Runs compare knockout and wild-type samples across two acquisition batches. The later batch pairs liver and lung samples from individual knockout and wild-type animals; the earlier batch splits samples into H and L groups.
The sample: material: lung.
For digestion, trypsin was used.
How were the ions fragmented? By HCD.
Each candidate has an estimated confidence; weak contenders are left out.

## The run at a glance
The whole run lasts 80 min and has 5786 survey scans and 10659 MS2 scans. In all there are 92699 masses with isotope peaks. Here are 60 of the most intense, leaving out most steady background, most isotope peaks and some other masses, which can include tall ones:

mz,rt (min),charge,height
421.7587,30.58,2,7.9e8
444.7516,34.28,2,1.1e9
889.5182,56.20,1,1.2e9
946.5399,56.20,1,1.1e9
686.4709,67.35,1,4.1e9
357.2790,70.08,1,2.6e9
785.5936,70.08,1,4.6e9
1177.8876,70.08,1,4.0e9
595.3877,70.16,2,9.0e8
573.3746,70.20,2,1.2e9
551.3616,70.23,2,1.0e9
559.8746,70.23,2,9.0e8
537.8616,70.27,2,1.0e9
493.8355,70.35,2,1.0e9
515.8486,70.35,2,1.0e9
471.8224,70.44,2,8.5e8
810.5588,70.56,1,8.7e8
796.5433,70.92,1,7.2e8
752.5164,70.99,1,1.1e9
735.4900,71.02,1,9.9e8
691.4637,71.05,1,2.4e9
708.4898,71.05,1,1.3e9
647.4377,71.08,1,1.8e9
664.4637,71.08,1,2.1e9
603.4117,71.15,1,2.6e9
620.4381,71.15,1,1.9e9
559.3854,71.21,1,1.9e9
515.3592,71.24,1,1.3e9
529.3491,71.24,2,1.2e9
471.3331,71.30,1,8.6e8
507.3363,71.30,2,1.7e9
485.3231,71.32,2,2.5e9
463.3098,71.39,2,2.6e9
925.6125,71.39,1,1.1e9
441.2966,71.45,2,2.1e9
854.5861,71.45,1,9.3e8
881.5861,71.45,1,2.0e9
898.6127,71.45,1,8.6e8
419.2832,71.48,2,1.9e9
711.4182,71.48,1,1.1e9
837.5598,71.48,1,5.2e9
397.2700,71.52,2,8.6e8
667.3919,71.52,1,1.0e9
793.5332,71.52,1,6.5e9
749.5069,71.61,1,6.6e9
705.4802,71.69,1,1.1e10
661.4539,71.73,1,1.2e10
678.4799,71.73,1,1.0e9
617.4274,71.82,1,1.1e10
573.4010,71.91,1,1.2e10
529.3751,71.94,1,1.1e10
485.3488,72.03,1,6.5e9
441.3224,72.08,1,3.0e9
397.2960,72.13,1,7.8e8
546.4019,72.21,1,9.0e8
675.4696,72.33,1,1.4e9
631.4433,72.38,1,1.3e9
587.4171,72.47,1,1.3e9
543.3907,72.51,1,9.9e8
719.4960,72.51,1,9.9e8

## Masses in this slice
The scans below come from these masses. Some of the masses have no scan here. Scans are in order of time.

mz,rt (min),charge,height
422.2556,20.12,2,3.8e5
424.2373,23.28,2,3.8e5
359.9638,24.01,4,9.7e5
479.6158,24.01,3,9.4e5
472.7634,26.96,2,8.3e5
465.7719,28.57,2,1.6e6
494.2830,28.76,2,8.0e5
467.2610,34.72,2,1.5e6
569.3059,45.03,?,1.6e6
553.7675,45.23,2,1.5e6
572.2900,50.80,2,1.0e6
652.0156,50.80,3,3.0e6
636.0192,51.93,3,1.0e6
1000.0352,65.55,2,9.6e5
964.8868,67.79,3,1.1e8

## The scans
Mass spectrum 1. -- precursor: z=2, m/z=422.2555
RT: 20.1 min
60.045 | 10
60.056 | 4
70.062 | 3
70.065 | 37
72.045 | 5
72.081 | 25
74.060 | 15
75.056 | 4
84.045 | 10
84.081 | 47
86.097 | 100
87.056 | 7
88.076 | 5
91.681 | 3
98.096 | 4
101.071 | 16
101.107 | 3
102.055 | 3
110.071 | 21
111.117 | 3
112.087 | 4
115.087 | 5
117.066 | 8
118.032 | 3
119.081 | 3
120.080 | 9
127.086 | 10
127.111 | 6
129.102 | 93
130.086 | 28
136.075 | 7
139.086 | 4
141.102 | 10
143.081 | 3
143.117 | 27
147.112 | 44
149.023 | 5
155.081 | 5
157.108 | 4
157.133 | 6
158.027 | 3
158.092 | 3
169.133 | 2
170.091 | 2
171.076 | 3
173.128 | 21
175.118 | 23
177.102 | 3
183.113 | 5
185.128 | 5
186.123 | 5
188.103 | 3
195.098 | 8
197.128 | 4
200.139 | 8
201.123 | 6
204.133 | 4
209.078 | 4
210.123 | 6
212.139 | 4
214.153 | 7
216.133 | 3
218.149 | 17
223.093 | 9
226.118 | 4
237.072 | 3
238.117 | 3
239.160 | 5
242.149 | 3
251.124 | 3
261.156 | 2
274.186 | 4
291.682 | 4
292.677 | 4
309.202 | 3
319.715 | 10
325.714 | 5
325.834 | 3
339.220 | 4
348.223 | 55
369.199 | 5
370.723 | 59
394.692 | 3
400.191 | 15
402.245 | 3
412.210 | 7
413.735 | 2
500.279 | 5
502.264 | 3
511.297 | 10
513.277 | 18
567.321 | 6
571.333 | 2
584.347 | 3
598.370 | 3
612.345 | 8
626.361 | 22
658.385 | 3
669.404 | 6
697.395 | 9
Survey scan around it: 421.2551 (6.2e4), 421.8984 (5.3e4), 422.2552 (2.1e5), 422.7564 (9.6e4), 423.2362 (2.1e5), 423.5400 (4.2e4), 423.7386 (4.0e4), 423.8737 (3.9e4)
Candidate: RQDLLAK
P(correct): 0.80
Next best: LNERLAK (0.05); anything else (0.15)
Fragment matches for the first candidate:
84.045  immonium Q-NH3
84.081  immonium K-NH3
86.097  immonium L/I
101.071  immonium Q
101.107  immonium K
112.087  immonium R-NH3
129.102  y(1)-H2O
130.086  y(1)-NH3
147.112  y(1)
200.139  y(2)-H2O
201.123  y(2)-NH3
218.149  y(2)
400.191  b(3)
513.277  b(4)
626.361  b(5)
669.404  a(6)
697.395  b(6)

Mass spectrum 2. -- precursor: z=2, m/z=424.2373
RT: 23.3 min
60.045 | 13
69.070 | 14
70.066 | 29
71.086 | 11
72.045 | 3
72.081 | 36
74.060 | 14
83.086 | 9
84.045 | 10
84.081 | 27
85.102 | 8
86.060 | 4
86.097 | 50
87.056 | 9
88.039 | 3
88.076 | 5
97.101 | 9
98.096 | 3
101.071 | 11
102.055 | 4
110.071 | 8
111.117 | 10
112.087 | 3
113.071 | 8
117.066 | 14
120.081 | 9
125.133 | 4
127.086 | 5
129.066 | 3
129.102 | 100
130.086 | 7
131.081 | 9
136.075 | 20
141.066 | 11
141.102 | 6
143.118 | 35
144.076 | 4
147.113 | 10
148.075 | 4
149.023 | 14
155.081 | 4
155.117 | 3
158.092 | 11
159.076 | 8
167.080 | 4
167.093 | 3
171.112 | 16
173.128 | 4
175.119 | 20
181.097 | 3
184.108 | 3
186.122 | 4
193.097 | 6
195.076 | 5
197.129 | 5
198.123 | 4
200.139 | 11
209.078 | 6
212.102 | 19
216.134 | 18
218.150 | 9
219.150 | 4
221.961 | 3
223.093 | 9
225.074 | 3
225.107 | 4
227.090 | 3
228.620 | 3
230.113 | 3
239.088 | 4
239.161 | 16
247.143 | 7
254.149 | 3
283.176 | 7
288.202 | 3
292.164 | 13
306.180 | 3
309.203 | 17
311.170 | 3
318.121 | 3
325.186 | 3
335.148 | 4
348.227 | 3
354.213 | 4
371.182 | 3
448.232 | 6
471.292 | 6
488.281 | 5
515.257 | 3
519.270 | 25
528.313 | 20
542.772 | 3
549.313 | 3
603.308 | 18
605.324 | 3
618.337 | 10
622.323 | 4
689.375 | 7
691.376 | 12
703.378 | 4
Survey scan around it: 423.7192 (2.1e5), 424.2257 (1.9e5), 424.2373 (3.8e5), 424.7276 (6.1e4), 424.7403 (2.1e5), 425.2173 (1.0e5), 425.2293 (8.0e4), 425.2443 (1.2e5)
Candidate: (cam)-VYGPGVAK
P(correct): 0.75
Next best: anything else (0.25)
Fragment matches:
70.066  immonium P
72.081  immonium V
84.081  immonium K-NH3
129.102  a(1)
130.086  y(1)-NH3
136.075  immonium Y
147.113  y(1)
200.139  y(2)-H2O
212.102  int GPG
218.150  y(2)
254.149  int PGV
292.164  a(2)
311.170  int GPGV
325.186  int PGVA
471.292  y(5)
528.313  y(6)
691.376  y(7)

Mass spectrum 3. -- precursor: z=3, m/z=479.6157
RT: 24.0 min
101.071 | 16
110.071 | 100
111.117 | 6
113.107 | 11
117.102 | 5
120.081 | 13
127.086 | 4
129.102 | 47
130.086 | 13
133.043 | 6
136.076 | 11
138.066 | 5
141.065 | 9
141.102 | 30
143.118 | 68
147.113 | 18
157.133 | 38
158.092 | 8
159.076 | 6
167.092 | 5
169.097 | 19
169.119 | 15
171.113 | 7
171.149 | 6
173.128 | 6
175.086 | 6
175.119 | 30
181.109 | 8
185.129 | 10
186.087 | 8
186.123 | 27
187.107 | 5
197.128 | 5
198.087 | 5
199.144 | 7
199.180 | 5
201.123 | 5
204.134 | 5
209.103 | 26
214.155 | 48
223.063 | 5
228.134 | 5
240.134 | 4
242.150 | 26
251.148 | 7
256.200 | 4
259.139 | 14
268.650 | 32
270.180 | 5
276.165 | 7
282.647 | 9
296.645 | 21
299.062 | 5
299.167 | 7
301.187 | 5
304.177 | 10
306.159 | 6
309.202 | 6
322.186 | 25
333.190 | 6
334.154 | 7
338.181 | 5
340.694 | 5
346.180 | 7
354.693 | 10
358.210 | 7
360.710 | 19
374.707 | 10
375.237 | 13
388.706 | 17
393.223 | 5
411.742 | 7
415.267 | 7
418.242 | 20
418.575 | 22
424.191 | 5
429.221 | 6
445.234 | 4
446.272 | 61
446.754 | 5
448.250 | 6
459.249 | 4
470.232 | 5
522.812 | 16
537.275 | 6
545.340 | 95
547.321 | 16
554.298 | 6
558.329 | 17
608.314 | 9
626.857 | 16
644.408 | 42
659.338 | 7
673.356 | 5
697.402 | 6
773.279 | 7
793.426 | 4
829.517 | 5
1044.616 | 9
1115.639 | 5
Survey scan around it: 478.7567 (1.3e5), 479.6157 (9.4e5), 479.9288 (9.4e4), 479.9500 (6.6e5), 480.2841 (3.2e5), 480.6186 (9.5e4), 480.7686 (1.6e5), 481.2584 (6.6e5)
Candidate: ALHASGAK(cam)VVAVTR
P(correct): 0.90
Fragment matches:
110.071  immonium H
141.065  int AS-H2O
143.118  int VA-CO
157.133  a(2)
158.092  y(1)-NH3
159.076  int AS
171.113  int VA
171.149  int VV-CO
173.128  int VT-CO
175.119  y(1)
181.109  int HA-CO
185.129  b(2)
199.144  int VV
201.123  int VT
209.103  int HA
251.148  int LH
259.139  y(2)-NH3
270.180  int VVA
276.165  y(2)
304.177  b(3)-H2O
322.186  b(3)
358.210  y(3)-NH3
375.237  y(3)
388.706  b(8)-NH3++
393.223  b(4)
415.267  y(7)++
418.242  y(12)+++
418.575  y(12)+++ isotope
446.272  y(4)
446.754  b(9)++
522.812  y(10)++
537.275  b(6)
545.340  y(5)
558.329  y(11)++
608.314  b(7)
626.857  y(12)++
644.408  y(6)
793.426  b(8)
829.517  y(7)
1044.616  y(10)
1115.639  y(11)

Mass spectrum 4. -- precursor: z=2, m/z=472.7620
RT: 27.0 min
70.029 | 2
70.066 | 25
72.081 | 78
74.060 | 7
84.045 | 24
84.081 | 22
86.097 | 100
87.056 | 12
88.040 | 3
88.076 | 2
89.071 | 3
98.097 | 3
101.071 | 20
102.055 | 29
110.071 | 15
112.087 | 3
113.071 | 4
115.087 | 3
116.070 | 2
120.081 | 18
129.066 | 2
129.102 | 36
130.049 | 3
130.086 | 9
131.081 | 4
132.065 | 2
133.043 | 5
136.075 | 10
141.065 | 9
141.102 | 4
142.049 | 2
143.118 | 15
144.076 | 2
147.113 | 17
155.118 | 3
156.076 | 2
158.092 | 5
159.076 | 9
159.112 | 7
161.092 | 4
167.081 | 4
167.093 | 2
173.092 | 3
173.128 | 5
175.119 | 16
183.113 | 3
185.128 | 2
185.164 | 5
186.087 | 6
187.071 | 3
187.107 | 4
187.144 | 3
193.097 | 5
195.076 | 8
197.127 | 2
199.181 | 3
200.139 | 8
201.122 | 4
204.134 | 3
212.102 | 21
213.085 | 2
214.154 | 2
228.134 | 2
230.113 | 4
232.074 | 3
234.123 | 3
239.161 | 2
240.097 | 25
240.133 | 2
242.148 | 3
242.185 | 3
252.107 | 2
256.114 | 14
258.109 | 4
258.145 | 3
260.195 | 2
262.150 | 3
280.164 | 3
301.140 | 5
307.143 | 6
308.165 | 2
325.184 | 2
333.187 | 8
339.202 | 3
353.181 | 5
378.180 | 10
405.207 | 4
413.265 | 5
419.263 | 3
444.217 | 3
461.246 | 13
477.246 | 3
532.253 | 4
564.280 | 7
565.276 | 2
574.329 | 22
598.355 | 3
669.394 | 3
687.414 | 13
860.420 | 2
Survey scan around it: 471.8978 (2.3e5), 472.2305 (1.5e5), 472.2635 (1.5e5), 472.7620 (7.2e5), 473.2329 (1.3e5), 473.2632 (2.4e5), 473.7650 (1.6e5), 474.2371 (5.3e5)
Candidate: (cam)-EALLQASR
P(correct): 0.70
Next best: E(cam)ALLQASR (0.05); anything else (0.25)
Fragment matches for the first candidate:
84.045  immonium E-H2O
86.097  immonium L/I
101.071  immonium Q
102.055  immonium E
112.087  immonium R-NH3
158.092  y(1)-NH3
159.076  a(1)
175.119  y(1)
187.071  b(1)
230.113  a(2)
240.097  b(2)-H2O
258.109  b(2)
262.150  y(2)
333.187  y(3)
353.181  b(3)-H2O
444.217  y(4)-NH3
461.246  y(4)
574.329  y(5)
687.414  y(6)

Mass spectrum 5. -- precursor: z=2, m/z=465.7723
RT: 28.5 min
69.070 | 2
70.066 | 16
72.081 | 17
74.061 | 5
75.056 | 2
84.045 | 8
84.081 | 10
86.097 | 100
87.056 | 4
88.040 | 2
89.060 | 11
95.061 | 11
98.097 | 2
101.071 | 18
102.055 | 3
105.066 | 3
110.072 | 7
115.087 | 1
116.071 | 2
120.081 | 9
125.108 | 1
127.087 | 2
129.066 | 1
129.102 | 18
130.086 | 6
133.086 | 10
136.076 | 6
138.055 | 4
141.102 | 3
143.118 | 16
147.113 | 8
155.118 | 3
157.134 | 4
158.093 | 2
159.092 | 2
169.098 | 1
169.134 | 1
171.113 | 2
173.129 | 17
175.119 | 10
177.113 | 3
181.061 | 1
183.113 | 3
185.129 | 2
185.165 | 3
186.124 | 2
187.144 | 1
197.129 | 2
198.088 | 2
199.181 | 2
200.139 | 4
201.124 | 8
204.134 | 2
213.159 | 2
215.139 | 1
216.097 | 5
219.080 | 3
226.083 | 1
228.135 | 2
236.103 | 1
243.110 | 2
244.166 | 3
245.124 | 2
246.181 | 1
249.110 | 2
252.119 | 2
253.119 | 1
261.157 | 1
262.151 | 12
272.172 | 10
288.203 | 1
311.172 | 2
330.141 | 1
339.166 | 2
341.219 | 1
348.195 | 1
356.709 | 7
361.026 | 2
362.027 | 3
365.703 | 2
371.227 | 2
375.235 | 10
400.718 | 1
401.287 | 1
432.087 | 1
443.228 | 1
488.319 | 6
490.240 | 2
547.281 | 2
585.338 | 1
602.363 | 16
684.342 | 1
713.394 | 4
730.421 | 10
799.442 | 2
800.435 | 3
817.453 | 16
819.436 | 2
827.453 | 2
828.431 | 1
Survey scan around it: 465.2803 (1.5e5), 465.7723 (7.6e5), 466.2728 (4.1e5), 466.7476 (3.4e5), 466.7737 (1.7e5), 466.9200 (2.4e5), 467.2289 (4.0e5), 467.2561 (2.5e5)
Candidate: LSQNLISR
P(correct): 0.99
Fragment matches:
84.045  immonium Q-NH3
86.097  immonium L/I
87.056  immonium N
101.071  immonium Q
158.093  y(1)-NH3
173.129  a(2)
175.119  y(1)
183.113  b(2)-H2O
198.088  int SQ-H2O
200.139  int NL-CO
201.124  b(2)
216.097  int SQ
228.135  int NL
243.110  int QN
245.124  y(2)-NH3
262.151  y(2)
311.172  b(3)-H2O
330.141  int SQN
341.219  int NLI
356.709  y(6)-H2O++
375.235  y(3)
400.718  y(7)-NH3++
443.228  b(4)
488.319  y(4)
585.338  y(5)-NH3
602.363  y(5)
713.394  y(6)-NH3
730.421  y(6)
799.442  y(7)-H2O
817.453  y(7)

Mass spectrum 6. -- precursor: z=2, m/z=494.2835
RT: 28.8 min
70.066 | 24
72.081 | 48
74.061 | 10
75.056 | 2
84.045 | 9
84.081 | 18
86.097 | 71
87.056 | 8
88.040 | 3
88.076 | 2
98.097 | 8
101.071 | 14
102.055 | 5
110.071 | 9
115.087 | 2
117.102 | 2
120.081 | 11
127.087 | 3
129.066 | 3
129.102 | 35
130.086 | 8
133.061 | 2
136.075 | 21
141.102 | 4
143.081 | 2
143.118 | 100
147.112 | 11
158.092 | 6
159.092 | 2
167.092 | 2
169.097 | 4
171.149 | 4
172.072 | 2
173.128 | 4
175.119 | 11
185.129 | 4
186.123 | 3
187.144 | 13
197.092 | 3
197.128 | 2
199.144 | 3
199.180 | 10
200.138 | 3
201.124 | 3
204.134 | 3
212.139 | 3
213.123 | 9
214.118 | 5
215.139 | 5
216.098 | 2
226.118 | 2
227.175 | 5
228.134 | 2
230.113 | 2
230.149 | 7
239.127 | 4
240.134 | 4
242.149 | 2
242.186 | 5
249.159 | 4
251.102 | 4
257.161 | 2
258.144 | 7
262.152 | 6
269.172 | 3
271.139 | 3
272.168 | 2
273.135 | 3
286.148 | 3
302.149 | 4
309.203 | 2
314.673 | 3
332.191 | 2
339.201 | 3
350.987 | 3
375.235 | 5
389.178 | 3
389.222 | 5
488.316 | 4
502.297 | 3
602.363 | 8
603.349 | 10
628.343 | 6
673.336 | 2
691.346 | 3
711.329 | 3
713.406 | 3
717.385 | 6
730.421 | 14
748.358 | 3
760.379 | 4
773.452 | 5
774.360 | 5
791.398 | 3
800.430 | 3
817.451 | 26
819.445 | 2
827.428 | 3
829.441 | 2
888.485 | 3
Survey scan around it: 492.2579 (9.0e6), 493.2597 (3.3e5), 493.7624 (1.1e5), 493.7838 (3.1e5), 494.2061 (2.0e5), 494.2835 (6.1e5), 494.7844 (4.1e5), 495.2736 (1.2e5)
Relative to scan 5, this peptide measures about 57.02 Da heavier. Recurring here: that scan's y(1), y(2), y(3), y(4), y(5), y(6) and y(7). Moved by the same mass: scan 5's b(2) to 258.144.
Candidate: (cam)-LSQNLISR
P(correct): 0.85
Next best: anything else (0.15)
Fragment matches:
84.045  immonium Q-NH3
86.097  immonium L/I
87.056  immonium N
101.071  immonium Q
143.118  a(1)
158.092  y(1)-NH3
175.119  y(1)
230.149  a(2)
240.134  b(2)-H2O
258.144  b(2)
262.152  y(2)
375.235  y(3)
488.316  y(4)
602.363  y(5)
730.421  y(6)
800.430  y(7)-NH3
817.451  y(7)

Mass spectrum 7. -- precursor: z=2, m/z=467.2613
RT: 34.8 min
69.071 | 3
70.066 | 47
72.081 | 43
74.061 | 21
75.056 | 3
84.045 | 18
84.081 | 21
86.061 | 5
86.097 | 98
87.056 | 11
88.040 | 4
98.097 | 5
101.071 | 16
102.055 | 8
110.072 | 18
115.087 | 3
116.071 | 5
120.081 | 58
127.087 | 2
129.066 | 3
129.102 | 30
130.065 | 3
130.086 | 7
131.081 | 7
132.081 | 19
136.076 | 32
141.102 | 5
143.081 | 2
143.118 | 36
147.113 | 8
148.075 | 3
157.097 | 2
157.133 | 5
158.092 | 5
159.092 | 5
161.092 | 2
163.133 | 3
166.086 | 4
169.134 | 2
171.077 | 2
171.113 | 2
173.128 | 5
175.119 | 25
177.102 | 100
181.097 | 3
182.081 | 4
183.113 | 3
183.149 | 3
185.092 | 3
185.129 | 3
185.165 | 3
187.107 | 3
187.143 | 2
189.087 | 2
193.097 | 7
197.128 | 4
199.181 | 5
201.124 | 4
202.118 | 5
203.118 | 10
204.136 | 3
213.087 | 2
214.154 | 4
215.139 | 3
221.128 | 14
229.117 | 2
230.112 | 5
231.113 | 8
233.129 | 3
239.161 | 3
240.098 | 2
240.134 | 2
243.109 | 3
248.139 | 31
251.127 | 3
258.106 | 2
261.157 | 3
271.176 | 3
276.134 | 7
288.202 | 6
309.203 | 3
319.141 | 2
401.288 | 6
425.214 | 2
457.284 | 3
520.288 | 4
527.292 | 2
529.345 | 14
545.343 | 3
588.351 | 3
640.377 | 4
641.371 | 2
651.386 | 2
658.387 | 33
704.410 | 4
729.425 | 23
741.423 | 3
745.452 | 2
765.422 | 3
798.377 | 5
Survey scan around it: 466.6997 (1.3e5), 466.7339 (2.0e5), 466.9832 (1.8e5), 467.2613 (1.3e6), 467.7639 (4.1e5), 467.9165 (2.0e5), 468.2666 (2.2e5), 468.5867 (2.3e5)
Candidate: (cam)-FAEQLIR
P(correct): 0.85
Next best: anything else (0.15)
Fragment matches:
84.045  immonium E-H2O
86.097  immonium L/I
101.071  immonium Q
102.055  immonium E
120.081  immonium F
158.092  y(1)-NH3
175.119  y(1)
177.102  a(1)
230.112  int EQ-CO
240.098  int EQ-H2O
248.139  a(2)
258.106  int EQ
271.176  y(2)-NH3
276.134  b(2)
288.202  y(2)
401.288  y(3)
529.345  y(4)
640.377  y(5)-H2O
658.387  y(5)
729.425  y(6)

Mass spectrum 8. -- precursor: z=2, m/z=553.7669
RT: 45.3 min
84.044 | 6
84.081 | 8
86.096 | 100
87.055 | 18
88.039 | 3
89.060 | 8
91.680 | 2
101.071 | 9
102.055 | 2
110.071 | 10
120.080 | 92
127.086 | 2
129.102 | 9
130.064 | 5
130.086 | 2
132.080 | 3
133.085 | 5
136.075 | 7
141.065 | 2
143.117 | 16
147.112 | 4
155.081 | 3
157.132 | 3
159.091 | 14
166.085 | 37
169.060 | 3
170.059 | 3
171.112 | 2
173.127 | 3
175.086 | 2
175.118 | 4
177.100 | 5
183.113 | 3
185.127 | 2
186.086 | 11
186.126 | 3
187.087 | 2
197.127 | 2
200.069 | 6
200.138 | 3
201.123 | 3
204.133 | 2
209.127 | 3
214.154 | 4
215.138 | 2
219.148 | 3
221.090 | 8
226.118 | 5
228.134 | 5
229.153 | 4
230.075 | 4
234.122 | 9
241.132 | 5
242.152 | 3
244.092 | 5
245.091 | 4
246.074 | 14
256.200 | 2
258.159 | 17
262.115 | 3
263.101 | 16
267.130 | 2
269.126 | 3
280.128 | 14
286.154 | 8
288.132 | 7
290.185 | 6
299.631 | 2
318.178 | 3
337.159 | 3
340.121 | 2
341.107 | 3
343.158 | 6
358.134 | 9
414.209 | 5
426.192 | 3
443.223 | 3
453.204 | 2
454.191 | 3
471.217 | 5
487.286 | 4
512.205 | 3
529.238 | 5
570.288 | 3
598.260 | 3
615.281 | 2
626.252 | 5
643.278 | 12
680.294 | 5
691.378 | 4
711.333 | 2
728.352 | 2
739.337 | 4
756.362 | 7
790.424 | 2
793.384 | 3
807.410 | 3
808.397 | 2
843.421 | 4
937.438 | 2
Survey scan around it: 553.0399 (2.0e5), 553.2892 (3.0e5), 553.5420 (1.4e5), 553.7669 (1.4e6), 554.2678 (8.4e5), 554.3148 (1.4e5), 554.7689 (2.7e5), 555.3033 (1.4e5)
Candidate: WVQDNIANF
P(correct): 0.99
Fragment matches:
84.044  immonium Q-NH3
86.096  immonium L/I
87.055  immonium N
88.039  immonium D
101.071  immonium Q
120.080  immonium F
157.132  int IA-CO
159.091  immonium W
166.085  y(1)
185.127  int IA
186.086  int AN
200.138  int VQ-CO
228.134  int VQ
230.075  int DN
244.092  int QD
258.159  a(2)
262.115  y(2)-H2O
263.101  y(2)-NH3
280.128  y(2)
286.154  b(2)
343.158  int VQD
358.134  int QDN
414.209  b(3)
471.217  int QDNI
512.205  b(4)-NH3
529.238  b(4)
615.281  a(5)
626.252  b(5)-NH3
643.278  b(5)
739.337  b(6)-NH3
756.362  b(6)

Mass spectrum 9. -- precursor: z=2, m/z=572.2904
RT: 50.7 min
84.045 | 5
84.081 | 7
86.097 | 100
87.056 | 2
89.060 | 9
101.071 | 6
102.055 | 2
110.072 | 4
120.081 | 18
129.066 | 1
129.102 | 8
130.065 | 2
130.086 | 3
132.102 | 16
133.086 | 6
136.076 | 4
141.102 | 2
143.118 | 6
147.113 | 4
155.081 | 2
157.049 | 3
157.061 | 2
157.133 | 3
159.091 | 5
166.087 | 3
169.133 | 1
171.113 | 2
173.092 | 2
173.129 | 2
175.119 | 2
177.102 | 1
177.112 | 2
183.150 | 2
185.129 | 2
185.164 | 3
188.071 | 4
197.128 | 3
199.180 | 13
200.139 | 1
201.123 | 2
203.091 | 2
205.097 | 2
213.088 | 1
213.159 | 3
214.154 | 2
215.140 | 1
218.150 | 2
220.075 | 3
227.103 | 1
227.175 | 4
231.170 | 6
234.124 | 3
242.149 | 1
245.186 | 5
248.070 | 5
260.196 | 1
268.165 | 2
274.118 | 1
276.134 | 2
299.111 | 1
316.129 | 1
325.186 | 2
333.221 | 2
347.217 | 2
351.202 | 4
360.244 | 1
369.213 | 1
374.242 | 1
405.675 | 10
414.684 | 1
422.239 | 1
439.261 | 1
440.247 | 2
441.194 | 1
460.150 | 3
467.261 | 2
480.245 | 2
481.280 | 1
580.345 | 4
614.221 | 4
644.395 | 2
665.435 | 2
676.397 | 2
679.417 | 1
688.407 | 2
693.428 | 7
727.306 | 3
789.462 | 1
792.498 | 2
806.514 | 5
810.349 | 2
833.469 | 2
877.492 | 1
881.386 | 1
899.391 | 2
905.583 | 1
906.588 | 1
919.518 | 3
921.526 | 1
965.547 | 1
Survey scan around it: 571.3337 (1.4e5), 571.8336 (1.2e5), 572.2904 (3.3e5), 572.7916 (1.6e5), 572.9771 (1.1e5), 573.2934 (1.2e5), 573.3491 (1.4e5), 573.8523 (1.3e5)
Candidate: C(cam)SPDPGLTALL
P(correct): 0.75
Next best: anything else (0.25)
Fragment matches:
86.097  immonium L/I
132.102  y(1)
220.075  a(2)
227.175  y(2)-H2O
245.186  y(2)
248.070  b(2)
268.165  int PGL
369.213  int PGLT
440.247  int PGLTA
460.150  b(4)
480.245  int PDPGL
614.221  b(6)
727.306  b(7)
810.349  b(8)-H2O
881.386  b(9)-H2O
899.391  b(9)

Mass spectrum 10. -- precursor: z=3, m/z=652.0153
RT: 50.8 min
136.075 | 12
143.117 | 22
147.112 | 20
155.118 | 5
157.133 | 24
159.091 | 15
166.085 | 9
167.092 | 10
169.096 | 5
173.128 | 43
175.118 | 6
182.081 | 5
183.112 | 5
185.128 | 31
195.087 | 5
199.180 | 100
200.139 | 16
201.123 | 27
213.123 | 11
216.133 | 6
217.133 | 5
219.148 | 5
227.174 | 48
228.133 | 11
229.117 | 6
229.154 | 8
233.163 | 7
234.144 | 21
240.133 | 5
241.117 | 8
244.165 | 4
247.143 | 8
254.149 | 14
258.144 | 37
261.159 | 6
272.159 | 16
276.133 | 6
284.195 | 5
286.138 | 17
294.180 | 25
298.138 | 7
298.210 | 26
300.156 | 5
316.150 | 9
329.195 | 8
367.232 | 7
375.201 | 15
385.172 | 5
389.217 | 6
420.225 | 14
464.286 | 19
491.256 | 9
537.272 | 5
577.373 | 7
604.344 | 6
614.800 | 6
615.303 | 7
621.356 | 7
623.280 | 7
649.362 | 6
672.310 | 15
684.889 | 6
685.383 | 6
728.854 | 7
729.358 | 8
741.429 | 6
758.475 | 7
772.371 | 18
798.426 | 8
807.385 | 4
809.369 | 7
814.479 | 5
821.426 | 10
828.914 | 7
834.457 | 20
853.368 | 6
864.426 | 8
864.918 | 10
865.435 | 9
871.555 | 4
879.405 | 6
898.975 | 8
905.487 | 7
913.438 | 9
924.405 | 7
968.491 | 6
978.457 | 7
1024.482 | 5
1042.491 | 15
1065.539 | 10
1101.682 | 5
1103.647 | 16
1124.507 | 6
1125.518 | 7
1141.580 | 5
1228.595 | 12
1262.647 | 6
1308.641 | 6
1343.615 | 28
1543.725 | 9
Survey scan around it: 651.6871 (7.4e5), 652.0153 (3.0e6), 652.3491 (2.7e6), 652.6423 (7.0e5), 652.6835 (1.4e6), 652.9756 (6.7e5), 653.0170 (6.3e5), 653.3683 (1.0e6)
Candidate: LIALSIDSVEDH(cam)LAWSK
P(correct): 0.90
Fragment matches:
147.112  y(1)
159.091  immonium W
199.180  a(2)
216.133  y(2)-H2O
227.174  b(2)
234.144  y(2)
254.149  int ALS-H2O
272.159  int ALS
298.138  int SID-H2O
298.210  b(3)
316.150  int SID
420.225  y(3)
491.256  y(4)
604.344  y(5)
614.800  y(10)++
615.303  y(10)++ isotope
672.310  y(11)++
728.854  y(12)++
729.358  y(12)++ isotope
772.371  y(13)++
798.426  y(6)
828.914  y(14)++
864.426  y(15)++
913.438  y(7)
1024.482  y(8)-H2O
1042.491  y(8)
1141.580  y(9)
1228.595  y(10)
1343.615  y(11)
1543.725  y(13)

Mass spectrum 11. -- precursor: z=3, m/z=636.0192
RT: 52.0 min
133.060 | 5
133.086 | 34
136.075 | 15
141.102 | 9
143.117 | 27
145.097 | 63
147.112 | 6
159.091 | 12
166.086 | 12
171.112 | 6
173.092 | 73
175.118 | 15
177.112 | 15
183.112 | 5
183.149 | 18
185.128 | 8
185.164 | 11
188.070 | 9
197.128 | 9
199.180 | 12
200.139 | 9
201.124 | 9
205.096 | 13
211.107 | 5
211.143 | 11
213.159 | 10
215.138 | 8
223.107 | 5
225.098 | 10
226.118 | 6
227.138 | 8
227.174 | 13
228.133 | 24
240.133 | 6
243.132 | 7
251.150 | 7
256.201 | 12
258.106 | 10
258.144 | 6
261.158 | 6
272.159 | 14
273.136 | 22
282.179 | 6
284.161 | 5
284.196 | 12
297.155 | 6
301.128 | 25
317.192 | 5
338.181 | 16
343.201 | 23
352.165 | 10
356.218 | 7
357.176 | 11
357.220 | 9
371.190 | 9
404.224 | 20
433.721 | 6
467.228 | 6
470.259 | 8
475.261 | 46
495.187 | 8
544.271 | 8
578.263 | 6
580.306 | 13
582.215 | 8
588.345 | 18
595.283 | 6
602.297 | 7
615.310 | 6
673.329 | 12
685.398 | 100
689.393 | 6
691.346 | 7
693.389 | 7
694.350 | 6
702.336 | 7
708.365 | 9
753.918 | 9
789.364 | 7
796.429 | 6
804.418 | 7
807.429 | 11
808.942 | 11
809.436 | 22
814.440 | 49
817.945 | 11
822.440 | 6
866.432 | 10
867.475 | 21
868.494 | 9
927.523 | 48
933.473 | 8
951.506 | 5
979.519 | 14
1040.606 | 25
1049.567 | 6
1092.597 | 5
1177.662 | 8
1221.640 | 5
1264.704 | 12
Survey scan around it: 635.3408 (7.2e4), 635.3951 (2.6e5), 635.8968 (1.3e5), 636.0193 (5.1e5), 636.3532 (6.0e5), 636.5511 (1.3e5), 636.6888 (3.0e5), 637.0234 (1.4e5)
Candidate: TAVQEISHLIEPLASAAR
P(correct): 0.99
Fragment matches:
143.117  int AV-CO
145.097  a(2)
171.112  int AV
173.092  b(2)
175.118  y(1)
183.112  int IS-H2O
183.149  int PL-CO
185.128  int LA
199.180  int LI-CO
200.139  int VQ-CO
201.124  int IS
211.143  int PL
215.138  int EI-CO
225.098  int SH
227.174  int LI
228.133  int VQ
243.132  int EI
251.150  int HL
258.106  int QE
272.159  b(3)
282.179  int PLA
317.192  y(3)
338.181  int ISH
343.201  y(7)++
356.218  int LIE
357.176  int VQE
371.190  int QEI
404.224  y(4)
433.721  b(8)++
470.259  int VQEI
475.261  y(5)
588.345  y(6)
685.398  y(7)
689.393  y(13)++
753.918  y(14)++
796.429  y(8)-H2O
808.942  y(15)-H2O++
809.436  y(15)-NH3++
814.440  y(8)
817.945  y(15)++
822.440  b(16)-NH3++
866.432  b(8)
867.475  y(16)++
927.523  y(9)
979.519  b(9)
1040.606  y(10)
1092.597  b(10)
1177.662  y(11)
1221.640  b(11)
1264.704  y(12)

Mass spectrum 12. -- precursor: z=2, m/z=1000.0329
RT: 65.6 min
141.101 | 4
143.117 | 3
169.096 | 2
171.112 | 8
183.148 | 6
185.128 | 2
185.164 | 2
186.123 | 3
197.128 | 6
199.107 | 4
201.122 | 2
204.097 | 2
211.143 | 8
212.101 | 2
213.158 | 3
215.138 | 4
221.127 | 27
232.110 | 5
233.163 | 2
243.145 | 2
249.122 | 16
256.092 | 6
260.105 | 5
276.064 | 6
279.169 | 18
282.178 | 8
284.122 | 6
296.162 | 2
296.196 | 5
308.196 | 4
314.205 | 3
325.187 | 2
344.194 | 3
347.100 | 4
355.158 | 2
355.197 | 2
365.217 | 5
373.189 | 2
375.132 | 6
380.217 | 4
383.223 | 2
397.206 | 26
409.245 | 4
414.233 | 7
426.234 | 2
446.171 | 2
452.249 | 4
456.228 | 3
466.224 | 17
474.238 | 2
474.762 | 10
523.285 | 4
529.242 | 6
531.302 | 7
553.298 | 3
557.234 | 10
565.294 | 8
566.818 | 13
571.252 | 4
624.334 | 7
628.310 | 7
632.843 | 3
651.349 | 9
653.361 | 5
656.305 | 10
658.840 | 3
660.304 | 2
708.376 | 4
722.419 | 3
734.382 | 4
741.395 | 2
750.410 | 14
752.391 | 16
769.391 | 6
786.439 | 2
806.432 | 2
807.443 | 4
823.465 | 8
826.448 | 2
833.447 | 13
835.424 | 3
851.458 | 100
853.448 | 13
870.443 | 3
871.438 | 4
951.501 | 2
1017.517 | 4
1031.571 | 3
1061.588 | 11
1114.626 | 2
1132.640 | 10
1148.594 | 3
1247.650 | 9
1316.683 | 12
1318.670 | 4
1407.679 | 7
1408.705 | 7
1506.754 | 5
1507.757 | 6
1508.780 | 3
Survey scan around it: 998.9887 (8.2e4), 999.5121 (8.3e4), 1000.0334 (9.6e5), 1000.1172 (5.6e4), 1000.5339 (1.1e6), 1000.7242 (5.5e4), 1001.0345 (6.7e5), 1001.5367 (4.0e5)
Candidate: TPPLGSAQVPLADC(cam)VLTFL
P(correct): 0.99
Fragment matches:
171.112  a(2)
199.107  b(2)
279.169  y(2)
282.178  int PLA
296.162  b(3)
296.196  int VLT-H2O
308.196  int PPL
314.205  int VLT
325.187  int QVP
347.100  int ADC(cam)
355.197  int PLGS
365.217  int PPLG
373.189  int C(cam)VL
375.132  int DC(cam)V
380.217  y(3)
397.206  int PLAD
409.245  b(4)
426.234  int PLGSA
446.171  int ADC(cam)V
452.249  int PPLGS
474.238  int C(cam)VLT
523.285  int PPLGSA
553.298  b(6)
557.234  int PLADC(cam)
624.334  b(7)
656.305  int PLADC(cam)V
734.382  b(8)-H2O
752.391  b(8)
823.465  a(9)
833.447  b(9)-H2O
851.458  b(9)
1061.588  b(11)
1114.626  b(12)-H2O
1132.640  b(12)
1148.594  y(10)
1247.650  b(13)
1407.679  b(14)
1506.754  b(15)
1507.757  b(15) isotope

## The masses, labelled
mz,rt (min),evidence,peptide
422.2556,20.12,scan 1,RQDLLAK (uncertain)
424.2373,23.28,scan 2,(cam)-VYGPGVAK (uncertain)
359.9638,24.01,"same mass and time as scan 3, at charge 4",ALHASGAK(cam)VVAVTR
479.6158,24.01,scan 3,ALHASGAK(cam)VVAVTR
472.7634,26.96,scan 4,(cam)-EALLQASR (uncertain)
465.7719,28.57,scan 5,LSQNLISR
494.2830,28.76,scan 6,(cam)-LSQNLISR
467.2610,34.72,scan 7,(cam)-FAEQLIR
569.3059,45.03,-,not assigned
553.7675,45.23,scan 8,WVQDNIANF
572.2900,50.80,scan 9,C(cam)SPDPGLTALL (uncertain)
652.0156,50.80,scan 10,LIALSIDSVEDH(cam)LAWSK
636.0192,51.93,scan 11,TAVQEISHLIEPLASAAR
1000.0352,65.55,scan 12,TPPLGSAQVPLADC(cam)VLTFL
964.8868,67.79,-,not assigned